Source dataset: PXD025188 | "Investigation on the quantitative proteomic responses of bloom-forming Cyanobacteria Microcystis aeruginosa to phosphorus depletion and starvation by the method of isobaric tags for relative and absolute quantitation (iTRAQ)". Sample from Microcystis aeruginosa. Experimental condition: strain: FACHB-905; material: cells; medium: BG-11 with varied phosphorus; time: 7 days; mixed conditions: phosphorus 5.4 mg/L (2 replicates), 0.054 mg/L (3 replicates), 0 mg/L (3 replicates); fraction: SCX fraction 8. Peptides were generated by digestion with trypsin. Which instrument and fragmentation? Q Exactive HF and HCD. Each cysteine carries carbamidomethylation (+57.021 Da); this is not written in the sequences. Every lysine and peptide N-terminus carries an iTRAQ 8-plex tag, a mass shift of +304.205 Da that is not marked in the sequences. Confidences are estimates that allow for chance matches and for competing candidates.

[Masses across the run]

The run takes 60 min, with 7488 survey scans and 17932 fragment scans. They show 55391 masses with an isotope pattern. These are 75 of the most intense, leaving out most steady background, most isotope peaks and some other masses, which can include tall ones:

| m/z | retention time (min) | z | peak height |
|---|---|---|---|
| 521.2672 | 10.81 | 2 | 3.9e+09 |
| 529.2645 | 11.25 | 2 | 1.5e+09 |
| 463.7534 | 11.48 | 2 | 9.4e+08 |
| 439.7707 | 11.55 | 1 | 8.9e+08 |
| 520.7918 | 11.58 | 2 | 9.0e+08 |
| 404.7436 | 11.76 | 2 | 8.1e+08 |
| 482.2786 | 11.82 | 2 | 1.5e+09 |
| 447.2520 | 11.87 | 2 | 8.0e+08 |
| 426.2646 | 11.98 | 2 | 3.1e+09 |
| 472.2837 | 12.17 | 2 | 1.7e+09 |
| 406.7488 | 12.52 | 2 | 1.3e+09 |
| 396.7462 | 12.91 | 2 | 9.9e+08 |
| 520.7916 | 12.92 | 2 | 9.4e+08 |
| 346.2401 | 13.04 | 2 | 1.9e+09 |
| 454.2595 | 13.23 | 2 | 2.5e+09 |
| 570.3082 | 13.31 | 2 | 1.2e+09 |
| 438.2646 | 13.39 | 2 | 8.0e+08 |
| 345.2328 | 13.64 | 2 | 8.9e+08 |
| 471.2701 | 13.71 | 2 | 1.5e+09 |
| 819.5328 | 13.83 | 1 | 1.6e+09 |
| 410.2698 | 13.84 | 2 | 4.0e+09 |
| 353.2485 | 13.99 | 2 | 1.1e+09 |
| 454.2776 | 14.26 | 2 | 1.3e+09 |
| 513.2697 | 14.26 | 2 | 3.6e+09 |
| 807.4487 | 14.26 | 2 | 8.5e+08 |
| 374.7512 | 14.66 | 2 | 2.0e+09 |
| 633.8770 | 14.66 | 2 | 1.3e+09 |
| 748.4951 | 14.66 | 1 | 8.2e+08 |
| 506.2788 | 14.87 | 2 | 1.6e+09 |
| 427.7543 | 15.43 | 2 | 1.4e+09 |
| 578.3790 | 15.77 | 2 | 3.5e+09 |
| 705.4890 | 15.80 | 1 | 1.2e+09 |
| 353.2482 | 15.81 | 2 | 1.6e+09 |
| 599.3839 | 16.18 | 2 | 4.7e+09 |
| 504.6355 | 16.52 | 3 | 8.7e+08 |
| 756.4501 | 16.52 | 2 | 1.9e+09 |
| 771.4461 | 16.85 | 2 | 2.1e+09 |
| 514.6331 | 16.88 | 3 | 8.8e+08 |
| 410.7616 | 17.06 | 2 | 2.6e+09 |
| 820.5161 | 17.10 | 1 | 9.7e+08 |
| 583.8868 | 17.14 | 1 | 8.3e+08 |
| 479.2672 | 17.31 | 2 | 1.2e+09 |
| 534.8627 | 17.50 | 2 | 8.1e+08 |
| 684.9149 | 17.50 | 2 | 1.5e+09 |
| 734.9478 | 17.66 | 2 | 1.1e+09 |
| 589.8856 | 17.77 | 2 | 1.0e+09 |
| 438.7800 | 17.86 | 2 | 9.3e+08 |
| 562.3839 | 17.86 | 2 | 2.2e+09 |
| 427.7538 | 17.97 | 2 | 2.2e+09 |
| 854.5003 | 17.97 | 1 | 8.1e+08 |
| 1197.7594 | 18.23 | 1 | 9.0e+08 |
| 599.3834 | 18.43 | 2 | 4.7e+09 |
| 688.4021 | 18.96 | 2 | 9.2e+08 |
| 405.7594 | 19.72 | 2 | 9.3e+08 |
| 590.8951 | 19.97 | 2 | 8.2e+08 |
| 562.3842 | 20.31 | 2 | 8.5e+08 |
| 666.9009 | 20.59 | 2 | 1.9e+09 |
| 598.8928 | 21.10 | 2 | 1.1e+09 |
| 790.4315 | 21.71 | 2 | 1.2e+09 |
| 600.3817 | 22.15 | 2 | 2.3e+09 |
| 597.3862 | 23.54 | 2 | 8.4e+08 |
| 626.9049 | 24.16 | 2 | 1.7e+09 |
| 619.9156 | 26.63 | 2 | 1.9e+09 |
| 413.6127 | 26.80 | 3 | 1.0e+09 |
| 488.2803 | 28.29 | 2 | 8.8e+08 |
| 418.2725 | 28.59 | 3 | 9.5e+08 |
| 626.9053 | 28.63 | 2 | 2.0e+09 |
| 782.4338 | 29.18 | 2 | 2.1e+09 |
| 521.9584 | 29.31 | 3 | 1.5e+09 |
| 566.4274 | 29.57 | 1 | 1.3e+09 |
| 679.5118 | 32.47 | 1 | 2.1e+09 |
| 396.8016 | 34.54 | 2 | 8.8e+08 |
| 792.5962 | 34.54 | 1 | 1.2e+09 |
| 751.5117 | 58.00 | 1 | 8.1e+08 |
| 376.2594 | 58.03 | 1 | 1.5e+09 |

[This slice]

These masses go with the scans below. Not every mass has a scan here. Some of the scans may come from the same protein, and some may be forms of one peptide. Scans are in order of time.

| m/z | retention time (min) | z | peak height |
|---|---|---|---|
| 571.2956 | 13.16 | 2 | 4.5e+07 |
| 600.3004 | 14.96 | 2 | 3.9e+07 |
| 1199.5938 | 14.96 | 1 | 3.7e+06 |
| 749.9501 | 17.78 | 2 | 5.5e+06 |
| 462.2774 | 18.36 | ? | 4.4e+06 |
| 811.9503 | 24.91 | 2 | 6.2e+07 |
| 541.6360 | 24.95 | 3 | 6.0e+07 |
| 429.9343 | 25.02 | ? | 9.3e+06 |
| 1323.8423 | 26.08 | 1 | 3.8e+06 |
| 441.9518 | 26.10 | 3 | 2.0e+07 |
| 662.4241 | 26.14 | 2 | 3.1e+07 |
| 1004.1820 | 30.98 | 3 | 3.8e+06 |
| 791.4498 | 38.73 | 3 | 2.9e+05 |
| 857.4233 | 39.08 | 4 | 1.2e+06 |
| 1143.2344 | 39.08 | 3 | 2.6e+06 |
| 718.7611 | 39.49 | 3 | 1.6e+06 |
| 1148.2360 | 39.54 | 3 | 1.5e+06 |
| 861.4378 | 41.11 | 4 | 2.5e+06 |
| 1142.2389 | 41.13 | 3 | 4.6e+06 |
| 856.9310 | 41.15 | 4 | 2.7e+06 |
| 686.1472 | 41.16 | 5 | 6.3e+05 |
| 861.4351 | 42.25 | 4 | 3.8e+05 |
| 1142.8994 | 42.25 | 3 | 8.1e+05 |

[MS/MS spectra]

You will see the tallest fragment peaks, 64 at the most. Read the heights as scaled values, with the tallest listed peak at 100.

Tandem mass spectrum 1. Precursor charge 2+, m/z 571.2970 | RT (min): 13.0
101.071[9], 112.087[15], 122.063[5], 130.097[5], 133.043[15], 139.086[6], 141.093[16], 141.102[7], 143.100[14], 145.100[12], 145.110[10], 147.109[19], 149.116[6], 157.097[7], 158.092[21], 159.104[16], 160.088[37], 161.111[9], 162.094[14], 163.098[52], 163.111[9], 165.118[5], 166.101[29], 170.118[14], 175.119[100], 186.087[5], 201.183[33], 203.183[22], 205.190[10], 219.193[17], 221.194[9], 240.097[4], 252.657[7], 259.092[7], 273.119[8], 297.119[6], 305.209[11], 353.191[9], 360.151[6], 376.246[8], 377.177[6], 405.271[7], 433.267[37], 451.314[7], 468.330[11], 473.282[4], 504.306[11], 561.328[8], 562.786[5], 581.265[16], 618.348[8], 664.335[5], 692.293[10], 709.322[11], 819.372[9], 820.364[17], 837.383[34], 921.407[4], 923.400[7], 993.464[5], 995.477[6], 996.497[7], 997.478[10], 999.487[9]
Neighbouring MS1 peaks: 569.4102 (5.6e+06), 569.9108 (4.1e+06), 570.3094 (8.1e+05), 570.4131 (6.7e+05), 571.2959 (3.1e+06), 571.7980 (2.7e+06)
Peptide matches:
#1 QQGFSDR - weak
Fragment ions:
175.119	y(1)
433.267	b(1)
158.092	y(1)-NH3
581.265	y(5)
112.087	imm. R-NH3
709.322	y(6)
305.209	intact tag
692.293	y(6)-NH3
101.071	imm. Q
561.328	b(2)
618.348	b(3)
273.119	y(2)-NH3
405.271	a(1)
360.151	y(3)-NH3
377.177	y(3)
562.786	parent-NH3 2+

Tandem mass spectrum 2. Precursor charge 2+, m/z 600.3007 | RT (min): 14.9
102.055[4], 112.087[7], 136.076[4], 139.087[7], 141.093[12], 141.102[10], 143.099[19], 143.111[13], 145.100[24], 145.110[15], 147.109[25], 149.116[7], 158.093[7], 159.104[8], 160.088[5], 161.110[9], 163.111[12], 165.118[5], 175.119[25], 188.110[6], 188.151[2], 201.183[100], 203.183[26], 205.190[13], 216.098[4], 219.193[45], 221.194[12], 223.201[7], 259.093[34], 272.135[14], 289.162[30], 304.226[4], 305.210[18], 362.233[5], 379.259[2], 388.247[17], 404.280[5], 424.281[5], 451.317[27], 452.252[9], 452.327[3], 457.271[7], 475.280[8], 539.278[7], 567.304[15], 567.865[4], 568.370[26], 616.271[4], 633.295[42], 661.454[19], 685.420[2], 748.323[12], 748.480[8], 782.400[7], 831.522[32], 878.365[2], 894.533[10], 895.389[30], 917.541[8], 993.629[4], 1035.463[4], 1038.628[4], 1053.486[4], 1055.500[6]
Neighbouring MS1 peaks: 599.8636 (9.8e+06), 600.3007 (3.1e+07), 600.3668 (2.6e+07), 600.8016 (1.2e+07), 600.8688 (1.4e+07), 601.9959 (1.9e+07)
Peptide matches:
#1 FDTNENR - strong
Fragment ions:
633.295	y(5)
289.162	y(2)
175.119	y(1)
305.210	intact tag
567.304	b(2)
272.135	y(2)-NH3
748.323	y(6)
158.093	y(1)-NH3
112.087	imm. R-NH3
782.400	b(4)
616.271	y(5)-NH3
102.055	imm. E

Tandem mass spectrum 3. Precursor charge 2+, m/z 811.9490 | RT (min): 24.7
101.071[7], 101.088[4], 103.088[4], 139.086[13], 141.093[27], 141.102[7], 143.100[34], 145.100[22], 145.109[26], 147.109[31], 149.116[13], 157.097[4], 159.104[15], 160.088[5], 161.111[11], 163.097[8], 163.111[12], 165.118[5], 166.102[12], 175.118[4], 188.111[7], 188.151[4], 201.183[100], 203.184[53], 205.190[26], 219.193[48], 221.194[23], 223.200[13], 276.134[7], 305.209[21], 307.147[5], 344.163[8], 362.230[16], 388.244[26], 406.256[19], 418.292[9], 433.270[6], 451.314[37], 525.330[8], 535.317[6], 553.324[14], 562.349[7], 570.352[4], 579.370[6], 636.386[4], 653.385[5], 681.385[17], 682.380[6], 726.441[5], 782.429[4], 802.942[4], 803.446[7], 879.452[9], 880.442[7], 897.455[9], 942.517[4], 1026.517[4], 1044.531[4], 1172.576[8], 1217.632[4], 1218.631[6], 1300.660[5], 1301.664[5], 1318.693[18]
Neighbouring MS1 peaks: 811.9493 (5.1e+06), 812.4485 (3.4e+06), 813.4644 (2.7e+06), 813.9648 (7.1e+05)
Peptide matches:
#1 TFQESFQK - very strong
Fragment ions:
451.314	y(1)
305.209	intact tag
406.256	b(1)
681.385	b(3)
553.324	b(2)
897.455	b(5)
879.452	b(5)-H2O
1172.576	b(7)
525.330	a(2)
562.349	y(2)-NH3
101.071	imm. Q
880.442	b(5)-NH3
803.446	parent-NH3 2+
535.317	b(2)-H2O
579.370	y(2)
1218.631	y(7) 13C
726.441	y(3)
653.385	a(3)
1026.517	b(6)-H2O
1044.531	b(6)
1217.632	y(7)
942.517	y(5)
802.942	parent-H2O 2+

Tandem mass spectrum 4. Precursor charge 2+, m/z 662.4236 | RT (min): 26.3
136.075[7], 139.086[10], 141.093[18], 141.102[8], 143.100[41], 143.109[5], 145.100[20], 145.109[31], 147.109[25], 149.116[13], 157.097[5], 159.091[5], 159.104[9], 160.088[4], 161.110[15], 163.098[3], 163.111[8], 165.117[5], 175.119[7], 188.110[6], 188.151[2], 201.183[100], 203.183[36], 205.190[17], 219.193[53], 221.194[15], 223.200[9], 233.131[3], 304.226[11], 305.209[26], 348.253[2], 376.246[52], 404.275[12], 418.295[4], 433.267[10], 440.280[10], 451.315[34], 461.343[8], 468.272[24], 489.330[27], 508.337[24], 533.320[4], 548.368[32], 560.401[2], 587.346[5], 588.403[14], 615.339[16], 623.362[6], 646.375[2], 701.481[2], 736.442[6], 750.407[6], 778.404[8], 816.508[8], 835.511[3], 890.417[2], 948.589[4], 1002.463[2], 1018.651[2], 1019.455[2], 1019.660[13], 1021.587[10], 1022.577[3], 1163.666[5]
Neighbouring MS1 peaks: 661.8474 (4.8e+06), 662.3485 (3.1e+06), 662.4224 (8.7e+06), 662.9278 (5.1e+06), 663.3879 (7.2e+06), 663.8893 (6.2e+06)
Peptide matches:
#1 ALVLDGK - very strong
Fragment ions:
376.246	b(1)
451.315	y(1)
489.330	b(2)
305.209	intact tag
508.337	y(2)
588.403	b(3)
816.508	b(5)
623.362	y(3)
736.442	y(4)
948.589	y(6)
835.511	y(5)
701.481	b(4)
348.253	a(1)
560.401	a(3)

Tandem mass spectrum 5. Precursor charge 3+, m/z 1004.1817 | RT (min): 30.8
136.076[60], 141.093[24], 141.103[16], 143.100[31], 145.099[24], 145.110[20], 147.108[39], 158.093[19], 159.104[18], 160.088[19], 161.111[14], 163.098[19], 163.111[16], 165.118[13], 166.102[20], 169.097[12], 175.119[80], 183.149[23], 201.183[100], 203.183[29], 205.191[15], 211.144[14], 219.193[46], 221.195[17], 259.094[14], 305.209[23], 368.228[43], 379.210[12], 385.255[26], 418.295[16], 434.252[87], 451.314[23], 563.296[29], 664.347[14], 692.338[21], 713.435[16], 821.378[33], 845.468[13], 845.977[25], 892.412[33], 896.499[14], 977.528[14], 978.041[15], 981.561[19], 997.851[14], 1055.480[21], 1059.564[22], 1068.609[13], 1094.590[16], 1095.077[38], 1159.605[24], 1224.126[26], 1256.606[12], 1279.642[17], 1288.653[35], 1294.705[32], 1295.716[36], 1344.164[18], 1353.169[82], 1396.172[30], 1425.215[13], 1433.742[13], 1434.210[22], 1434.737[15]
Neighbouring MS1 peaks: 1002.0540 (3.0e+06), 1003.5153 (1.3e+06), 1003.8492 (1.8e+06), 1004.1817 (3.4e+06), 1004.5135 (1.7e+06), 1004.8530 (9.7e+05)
Peptide matches:
#1 EEEEAYYTPAARPENQLGTGIPLR at M+2 - very strong
Fragment ions:
434.252	b(1)
175.119	y(1)
136.076	imm. Y
368.228	y(3)-NH3
1295.716	y(12) 13C
821.378	b(4)
892.412	b(5)
1294.705	y(12)
563.296	b(2)
385.255	y(3)
845.977	y(16) 2+ 13C
692.338	b(3)
1055.480	b(6)
158.093	y(1)-NH3
1279.642	y(23)-NH3 2+
713.435	y(7)
1094.590	y(20) 2+
977.528	y(18) 2+
664.347	a(3)
845.468	y(16) 2+
1068.609	y(10)

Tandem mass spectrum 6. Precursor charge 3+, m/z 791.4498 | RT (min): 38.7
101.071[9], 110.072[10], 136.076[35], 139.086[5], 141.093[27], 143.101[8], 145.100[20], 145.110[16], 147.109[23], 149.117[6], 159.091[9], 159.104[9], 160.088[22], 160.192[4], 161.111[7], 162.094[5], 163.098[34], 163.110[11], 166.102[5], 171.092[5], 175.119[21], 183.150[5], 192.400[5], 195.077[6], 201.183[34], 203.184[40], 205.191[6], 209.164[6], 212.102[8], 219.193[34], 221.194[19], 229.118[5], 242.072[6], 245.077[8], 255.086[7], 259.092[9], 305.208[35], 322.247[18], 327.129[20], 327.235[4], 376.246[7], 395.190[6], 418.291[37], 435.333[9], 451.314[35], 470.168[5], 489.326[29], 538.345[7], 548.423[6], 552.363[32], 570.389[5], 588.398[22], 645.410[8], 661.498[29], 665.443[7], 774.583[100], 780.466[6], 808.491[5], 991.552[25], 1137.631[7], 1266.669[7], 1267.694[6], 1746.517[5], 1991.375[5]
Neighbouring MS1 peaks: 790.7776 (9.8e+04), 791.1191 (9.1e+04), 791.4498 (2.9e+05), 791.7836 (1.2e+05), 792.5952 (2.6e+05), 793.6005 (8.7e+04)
Peptide matches:
#1 LAVGYTLDEIPNDITK at M+2 - very strong
Fragment ions:
418.291	b(1)
136.076	imm. Y
305.208	intact tag
451.314	y(1)
552.363	y(2)
489.326	b(2)
991.552	y(6)
588.398	b(3)
327.129	PND internal
645.410	b(4)
1137.631	b(8)
1266.669	b(9)
665.443	y(3)
780.466	y(4)
570.389	b(3)-H2O
808.491	b(5)

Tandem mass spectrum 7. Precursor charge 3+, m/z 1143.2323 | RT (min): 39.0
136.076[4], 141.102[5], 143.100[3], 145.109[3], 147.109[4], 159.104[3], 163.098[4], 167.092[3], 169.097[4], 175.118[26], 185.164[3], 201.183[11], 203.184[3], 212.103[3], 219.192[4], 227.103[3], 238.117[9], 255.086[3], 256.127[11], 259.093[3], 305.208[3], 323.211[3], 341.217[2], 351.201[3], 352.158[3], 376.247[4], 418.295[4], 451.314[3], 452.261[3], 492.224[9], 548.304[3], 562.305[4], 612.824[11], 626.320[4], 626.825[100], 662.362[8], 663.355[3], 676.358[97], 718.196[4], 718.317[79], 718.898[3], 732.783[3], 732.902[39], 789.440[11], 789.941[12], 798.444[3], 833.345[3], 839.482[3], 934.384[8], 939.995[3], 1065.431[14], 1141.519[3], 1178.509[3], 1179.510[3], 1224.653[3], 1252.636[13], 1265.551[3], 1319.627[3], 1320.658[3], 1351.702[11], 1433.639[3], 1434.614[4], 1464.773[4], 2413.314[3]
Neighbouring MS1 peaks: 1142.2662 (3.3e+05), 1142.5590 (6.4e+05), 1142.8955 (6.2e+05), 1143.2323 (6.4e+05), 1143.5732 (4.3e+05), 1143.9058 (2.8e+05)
Peptide matches:
#1 ALREEGYEVILVN(+0.98)SNPASIMTDPEMADR at M+2 - moderate
#2 ALREEGYEVILVNSNPASIMTDPEMADR at M+3 - very weak
#3 ALREEGYEVILVNSN(+0.98)PASIMTDPEMADR at M+2 - very weak
Fragment ions (first sequence):
626.825	b(8) 2+
676.358	b(9) 2+
718.317	y(6)
732.902	b(10) 2+
175.118	y(1)
1065.431	y(9)
1252.636	b(8)
789.941	b(11) 2+ 13C
1351.702	b(9)
256.127	PAS internal
789.440	b(11) 2+
492.224	y(4)
238.117	PAS-H2O internal
934.384	y(8)
141.102	PA-CO internal
1464.773	b(10)
376.247	b(1)
136.076	imm. Y
169.097	PA internal
562.305	b(7) 2+
259.093	EE internal
1265.551	y(11)
1179.510	y(10) 13C
227.103	PE internal
452.261	b(5) 2+
833.345	y(7)
1178.509	y(10)
1224.653	a(8)
1433.639	y(13)
939.995	b(14) 2+
212.103	NP internal

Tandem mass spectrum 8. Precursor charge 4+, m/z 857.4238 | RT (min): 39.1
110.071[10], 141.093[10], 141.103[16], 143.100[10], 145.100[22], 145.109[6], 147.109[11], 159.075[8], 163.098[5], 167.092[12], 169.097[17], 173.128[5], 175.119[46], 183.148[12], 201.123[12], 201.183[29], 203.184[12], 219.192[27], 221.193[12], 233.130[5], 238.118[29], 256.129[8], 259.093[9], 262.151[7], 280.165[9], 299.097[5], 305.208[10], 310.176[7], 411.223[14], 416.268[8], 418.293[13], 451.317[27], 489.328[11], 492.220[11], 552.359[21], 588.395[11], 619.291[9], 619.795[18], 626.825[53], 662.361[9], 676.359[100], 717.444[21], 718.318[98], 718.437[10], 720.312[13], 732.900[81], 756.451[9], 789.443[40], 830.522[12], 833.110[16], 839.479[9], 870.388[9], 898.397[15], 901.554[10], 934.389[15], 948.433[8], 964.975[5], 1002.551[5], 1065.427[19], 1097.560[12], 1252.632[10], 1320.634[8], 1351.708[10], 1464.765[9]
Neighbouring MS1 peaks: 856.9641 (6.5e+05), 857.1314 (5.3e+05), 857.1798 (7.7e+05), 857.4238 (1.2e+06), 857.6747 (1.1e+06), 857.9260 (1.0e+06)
Peptide matches:
#1 ALREEGYEVILVN(+0.98)SNPASIMTDPEMADR at M+1 - weak
#2 ALREEGYEVILVNSN(+0.98)PASIMTDPEMADR at M+1 - very weak
#3 ALREEGYEVILVNSNPASIMTDPEMADR at M+2 - very weak
Fragment ions (first sequence):
676.359	b(9) 2+
718.318	y(6)
732.900	b(10) 2+
626.825	b(8) 2+
175.119	y(1)
789.443	b(11) 2+
238.118	PAS-H2O internal
1065.427	y(9)
169.097	PA internal
141.103	PA-CO internal
934.389	y(8)
201.123	SI internal
492.220	y(4)
489.328	b(2)
1252.632	b(8)
1351.708	b(9)
259.093	EE internal
256.129	PAS internal
159.075	AS internal
173.128	SI-CO internal

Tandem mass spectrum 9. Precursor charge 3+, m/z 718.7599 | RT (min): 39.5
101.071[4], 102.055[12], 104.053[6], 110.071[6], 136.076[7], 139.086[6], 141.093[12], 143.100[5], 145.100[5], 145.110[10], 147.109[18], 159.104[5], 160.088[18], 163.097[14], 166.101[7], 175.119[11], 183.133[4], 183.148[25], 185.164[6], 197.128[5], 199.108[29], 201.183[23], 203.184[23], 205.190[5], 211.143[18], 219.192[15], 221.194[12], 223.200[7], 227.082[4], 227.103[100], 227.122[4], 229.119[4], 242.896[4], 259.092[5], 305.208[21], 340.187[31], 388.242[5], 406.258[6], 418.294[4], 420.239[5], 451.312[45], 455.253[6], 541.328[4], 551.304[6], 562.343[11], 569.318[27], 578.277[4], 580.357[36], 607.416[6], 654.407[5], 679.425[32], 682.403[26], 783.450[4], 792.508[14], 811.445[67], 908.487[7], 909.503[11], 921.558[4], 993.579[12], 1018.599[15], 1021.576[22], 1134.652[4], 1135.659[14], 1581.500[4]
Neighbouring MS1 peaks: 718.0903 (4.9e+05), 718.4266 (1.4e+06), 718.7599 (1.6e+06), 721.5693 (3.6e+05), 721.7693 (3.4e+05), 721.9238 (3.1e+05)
Peptide matches:
#1 TYIEPILPEIVEK at M+2 - very strong
Fragment ions:
811.445	b(4)
451.312	y(1)
580.357	y(2)
679.425	y(3)
340.187	IEP internal
569.318	b(2)
682.403	b(3)
1021.576	b(6)
305.208	intact tag
1018.599	y(6)
1135.659	b(7) 13C
792.508	y(4)
102.055	imm. E
993.579	a(6)
562.343	y(2)-H2O
136.076	imm. Y
908.487	b(5)
406.258	b(1)
551.304	b(2)-H2O
388.242	y(4)-NH3 2+
654.407	a(3)
921.558	y(5)
541.328	a(2)
783.450	a(4)
1134.652	b(7)

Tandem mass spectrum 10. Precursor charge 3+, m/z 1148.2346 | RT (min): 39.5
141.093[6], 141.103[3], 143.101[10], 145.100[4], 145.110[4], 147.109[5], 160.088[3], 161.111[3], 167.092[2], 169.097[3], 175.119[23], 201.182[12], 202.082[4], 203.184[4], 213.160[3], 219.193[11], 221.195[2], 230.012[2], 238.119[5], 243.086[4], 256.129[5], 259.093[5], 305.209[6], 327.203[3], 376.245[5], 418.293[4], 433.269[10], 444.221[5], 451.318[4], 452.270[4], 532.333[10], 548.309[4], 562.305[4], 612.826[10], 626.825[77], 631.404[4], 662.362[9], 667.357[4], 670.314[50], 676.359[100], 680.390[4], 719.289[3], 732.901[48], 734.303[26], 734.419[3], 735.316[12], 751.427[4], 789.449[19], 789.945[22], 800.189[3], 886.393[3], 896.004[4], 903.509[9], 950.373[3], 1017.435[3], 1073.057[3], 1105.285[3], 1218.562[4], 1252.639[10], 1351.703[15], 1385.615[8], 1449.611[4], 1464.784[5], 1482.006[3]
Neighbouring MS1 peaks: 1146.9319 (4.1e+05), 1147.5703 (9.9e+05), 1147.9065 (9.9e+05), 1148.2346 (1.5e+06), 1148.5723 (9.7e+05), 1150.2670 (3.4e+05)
Peptide matches:
#1 ALREEGYEVILVNSNPASIMTDPEM(+15.99)ADR at M+2 - strong
Fragment ions:
676.359	b(9) 2+
626.825	b(8) 2+
670.314	y(6)-CH4SO
732.901	b(10) 2+
734.303	y(6)
175.119	y(1)
789.945	b(11) 2+ 13C
789.449	b(11) 2+
1351.703	b(9)
1252.639	b(8)
903.509	b(5)
305.209	intact tag
1464.784	b(10)
376.245	b(1)
444.221	y(4)-CH4SO
238.119	PAS-H2O internal
259.093	EE internal
256.129	PAS internal
667.357	b(9)-H2O 2+
202.082	NS internal
562.305	b(7) 2+
896.004	b(13) 2+
452.270	b(5) 2+
1449.611	y(13)
141.103	PA-CO internal
950.373	y(8)
213.160	VI internal
169.097	PA internal
327.203	LVN internal

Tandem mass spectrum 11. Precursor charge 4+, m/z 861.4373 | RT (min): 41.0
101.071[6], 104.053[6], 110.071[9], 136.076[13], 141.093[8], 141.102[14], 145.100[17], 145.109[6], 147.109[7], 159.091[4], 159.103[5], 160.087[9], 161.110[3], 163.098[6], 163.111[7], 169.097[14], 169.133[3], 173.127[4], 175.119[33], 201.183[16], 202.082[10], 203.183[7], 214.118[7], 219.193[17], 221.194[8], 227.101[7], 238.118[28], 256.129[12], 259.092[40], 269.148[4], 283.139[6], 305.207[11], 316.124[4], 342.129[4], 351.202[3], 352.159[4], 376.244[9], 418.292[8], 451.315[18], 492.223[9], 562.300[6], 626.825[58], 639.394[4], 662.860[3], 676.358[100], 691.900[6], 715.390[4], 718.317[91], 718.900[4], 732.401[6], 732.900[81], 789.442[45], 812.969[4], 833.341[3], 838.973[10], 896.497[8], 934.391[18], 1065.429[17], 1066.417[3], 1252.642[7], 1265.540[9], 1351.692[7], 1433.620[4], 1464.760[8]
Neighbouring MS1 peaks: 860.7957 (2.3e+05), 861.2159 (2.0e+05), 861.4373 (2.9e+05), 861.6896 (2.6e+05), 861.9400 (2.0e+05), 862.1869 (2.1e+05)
Peptide matches:
#1 ALREEGYEVILVNSNPASIM(+15.99)TDPEMADR at M+2 - weak
#2 ALREEGYEVILVNSNP(+15.99)ASIMTDPEMADR at M+2 - very weak
#3 ALREEGYEVILVN(+0.98)SNPASIM(+15.99)TDPEMADR at M+1 - very weak
Fragment ions (first sequence):
676.358	b(9) 2+
718.317	y(6)
732.900	b(10) 2+
626.825	b(8) 2+
789.442	b(11) 2+
259.092	EE internal
175.119	y(1)
238.118	PAS-H2O internal
934.391	y(8)
169.097	PA internal
141.102	PA-CO internal
136.076	imm. Y
256.129	PAS internal
838.973	b(12) 2+
202.082	NS internal
492.223	y(4)
376.244	b(1)
1252.642	b(8)
214.118	VN internal
227.101	PE internal
1351.692	b(9)
283.139	NPA internal
104.053	imm. M
562.300	b(7) 2+
342.129	DPE internal
316.124	NSN internal
833.341	y(7)

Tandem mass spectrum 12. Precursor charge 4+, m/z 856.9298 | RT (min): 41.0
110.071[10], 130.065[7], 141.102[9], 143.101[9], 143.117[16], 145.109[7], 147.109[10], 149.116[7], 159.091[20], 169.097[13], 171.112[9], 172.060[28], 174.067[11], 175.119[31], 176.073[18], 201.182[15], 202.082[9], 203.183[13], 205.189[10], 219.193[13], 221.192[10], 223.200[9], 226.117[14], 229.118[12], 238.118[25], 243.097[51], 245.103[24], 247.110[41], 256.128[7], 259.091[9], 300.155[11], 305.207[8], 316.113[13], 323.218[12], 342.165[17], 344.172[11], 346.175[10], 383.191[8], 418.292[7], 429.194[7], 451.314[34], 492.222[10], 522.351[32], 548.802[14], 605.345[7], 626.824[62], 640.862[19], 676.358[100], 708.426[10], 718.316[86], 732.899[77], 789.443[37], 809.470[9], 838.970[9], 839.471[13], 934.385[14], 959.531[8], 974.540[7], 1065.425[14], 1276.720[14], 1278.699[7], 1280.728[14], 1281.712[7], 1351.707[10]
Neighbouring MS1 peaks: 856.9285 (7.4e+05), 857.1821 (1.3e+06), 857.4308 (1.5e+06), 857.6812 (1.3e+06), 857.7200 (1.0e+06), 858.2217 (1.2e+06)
Peptide matches:
#1 ALREEGYEVILVNSNPASIMTDPEMADR - strong
Fragment ions:
676.358	b(9) 2+
718.316	y(6)
732.899	b(10) 2+
626.824	b(8) 2+
789.443	b(11) 2+
175.119	y(1)
238.118	PAS-H2O internal
1065.425	y(9)
934.385	y(8)
839.471	b(12) 2+ 13C
316.113	EEG internal
323.218	b(3) 2+
346.175	IMT internal
492.222	y(4)
1351.707	b(9)
838.970	b(12) 2+
256.128	PAS internal

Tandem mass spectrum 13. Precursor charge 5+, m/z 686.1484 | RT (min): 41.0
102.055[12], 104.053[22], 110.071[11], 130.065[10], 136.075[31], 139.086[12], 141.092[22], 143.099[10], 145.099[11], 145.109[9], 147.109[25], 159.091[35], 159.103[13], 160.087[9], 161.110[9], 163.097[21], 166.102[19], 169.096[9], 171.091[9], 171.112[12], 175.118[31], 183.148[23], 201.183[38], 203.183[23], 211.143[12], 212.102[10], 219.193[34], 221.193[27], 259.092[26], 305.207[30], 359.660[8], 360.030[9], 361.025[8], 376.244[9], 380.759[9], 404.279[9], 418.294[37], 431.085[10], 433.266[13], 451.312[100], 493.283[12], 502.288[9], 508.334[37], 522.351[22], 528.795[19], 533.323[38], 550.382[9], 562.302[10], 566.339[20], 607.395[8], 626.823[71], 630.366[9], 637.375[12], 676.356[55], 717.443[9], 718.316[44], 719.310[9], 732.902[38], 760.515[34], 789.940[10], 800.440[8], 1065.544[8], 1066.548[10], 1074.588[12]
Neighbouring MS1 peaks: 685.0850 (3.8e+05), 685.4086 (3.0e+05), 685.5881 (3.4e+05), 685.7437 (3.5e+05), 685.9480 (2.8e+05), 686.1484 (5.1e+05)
Peptide matches:
#1 ALREEGYEVILVNSNPASIMTDPEMADR at M+2 - moderate
Fragment ions:
626.823	b(8) 2+
676.356	b(9) 2+
718.316	y(6)
732.902	b(10) 2+
136.075	imm. Y
175.118	y(1)
104.053	imm. M
102.055	imm. E
562.302	b(7) 2+
376.244	b(1)
359.660	y(6) 2+

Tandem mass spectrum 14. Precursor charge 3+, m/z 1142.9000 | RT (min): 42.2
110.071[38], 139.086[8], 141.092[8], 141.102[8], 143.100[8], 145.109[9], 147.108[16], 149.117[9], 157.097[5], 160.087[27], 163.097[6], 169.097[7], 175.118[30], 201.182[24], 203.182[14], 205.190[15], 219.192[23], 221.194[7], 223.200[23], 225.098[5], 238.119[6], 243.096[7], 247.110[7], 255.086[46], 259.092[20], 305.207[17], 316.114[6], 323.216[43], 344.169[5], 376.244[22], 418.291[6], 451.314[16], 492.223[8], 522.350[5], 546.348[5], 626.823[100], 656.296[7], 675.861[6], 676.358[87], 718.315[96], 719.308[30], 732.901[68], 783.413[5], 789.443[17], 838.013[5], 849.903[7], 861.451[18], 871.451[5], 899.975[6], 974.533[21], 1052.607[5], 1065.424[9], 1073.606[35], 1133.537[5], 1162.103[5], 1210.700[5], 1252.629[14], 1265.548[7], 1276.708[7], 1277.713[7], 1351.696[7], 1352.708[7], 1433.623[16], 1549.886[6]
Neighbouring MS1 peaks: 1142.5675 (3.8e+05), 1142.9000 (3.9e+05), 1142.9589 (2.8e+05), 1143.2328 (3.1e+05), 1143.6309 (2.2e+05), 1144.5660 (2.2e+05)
Peptide matches:
#1 ALREEGYEVILVNSNPASIMTDPEMADR at M+2 - weak
#2 ALREEGYEVILVN(+0.98)SNPASIMTDPEMADR at M+1 - very weak
#3 ALREEGYEVILVNSN(+0.98)PASIMTDPEMADR at M+1 - very weak
Fragment ions (first sequence):
626.823	b(8) 2+
718.315	y(6)
676.358	b(9) 2+
732.901	b(10) 2+
323.216	b(3) 2+
175.118	y(1)
376.244	b(1)
259.092	EE internal
789.443	b(11) 2+
1433.623	y(13)
1252.629	b(8)
1065.424	y(9)
141.102	PA-CO internal
492.223	y(4)
169.097	PA internal
1352.708	b(9) 13C
1265.548	y(11)
1351.696	b(9)
316.114	EEG internal

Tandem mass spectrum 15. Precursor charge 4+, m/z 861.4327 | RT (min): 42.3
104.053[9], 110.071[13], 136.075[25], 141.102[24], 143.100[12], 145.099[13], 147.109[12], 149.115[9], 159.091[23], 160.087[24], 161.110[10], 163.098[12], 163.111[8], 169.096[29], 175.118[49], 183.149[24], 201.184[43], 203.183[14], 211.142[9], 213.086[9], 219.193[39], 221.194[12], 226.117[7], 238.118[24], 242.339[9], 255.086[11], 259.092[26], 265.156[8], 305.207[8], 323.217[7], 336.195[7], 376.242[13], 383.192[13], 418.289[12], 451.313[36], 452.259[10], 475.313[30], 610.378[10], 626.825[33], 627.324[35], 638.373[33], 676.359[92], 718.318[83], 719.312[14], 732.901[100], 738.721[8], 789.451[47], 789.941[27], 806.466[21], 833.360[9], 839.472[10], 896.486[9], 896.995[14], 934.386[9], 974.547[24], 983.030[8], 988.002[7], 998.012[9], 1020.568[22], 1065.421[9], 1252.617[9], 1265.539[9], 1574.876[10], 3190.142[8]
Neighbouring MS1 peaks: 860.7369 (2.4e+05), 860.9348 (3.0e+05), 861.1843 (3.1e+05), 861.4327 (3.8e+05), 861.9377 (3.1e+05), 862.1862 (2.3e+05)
Peptide matches:
#1 ALREEGYEVILVNSNPASIM(+15.99)TDPEMADR at M+2 - weak
#2 ALREEGYEVILVN(+0.98)SNPASIM(+15.99)TDPEMADR at M+1 - very weak
Fragment ions (first sequence):
732.901	b(10) 2+
676.359	b(9) 2+
718.318	y(6)
175.118	y(1)
789.451	b(11) 2+
627.324	b(8) 2+ 13C
626.825	b(8) 2+
136.075	imm. Y
376.242	b(1)
452.259	b(5) 2+
934.386	y(8)
104.053	imm. M
833.360	y(7)
323.217	b(3) 2+

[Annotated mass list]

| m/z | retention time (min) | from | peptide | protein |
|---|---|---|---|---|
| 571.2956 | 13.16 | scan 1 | QQGFSDR (uncertain) | pyrA, if the peptide is right |
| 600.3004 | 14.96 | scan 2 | FDTNENR | N-acetylmuramoyl-L-alanine amidase (B0JGW4) |
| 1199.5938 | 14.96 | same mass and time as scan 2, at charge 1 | FDTNENR | N-acetylmuramoyl-L-alanine amidase (B0JGW4) |
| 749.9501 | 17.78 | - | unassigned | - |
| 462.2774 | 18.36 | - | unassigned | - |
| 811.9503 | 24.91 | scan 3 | TFQESFQK | pyrA |
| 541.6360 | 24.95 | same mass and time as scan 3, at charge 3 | TFQESFQK | pyrA |
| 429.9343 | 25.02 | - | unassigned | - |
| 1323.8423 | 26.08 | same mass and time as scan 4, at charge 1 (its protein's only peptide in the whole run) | ALVLDGK | speE (rests on one peptide) |
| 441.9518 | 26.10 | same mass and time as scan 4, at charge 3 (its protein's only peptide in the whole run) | ALVLDGK | speE (rests on one peptide) |
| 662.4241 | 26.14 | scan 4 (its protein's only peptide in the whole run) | ALVLDGK | speE (rests on one peptide) |
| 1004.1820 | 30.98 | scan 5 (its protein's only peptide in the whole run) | EEEEAYYTPAARPENQLGTGIPLR at M+2 | PRC-barrel domain-containing protein (B0JJ77) (rests on one peptide) |
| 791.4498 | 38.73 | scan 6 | LAVGYTLDEIPNDITK at M+2 | pyrA |
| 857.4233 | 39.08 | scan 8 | ALREEGYEVILVN(+0.98)SNPASIMTDPEMADR at M+1 (uncertain) | pyrA |
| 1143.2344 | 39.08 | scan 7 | ALREEGYEVILVN(+0.98)SNPASIMTDPEMADR at M+2 (uncertain) | pyrA |
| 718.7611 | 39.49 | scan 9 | TYIEPILPEIVEK at M+2 | pyrA |
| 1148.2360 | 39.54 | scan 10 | ALREEGYEVILVNSNPASIMTDPEM(+15.99)ADR at M+2 | pyrA |
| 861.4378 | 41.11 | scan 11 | ALREEGYEVILVNSNPASIM(+15.99)TDPEMADR at M+2 (modification uncertain) | pyrA |
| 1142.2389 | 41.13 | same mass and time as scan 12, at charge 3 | ALREEGYEVILVNSNPASIMTDPEMADR | pyrA |
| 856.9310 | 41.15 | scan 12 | ALREEGYEVILVNSNPASIMTDPEMADR | pyrA |
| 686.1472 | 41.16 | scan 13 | ALREEGYEVILVNSNPASIMTDPEMADR at M+2 (uncertain) | pyrA, if the peptide is right |
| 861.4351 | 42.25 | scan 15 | ALREEGYEVILVNSNPASIM(+15.99)TDPEMADR at M+2 (uncertain) | pyrA |
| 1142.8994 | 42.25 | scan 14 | ALREEGYEVILVNSNPASIMTDPEMADR at M+2 (uncertain) | pyrA |

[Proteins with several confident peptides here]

- Scans 3, 6, 7, 8, 9, 10, 11, 12, 14 and 15: 4 peptides of Carbamoyl phosphate synthase large chain (pyrA, B0JWX7). These scans cover residues 36-76, 327-342 and 390-397 of its 1081 residues. Scans 1 and 13 may belong here too.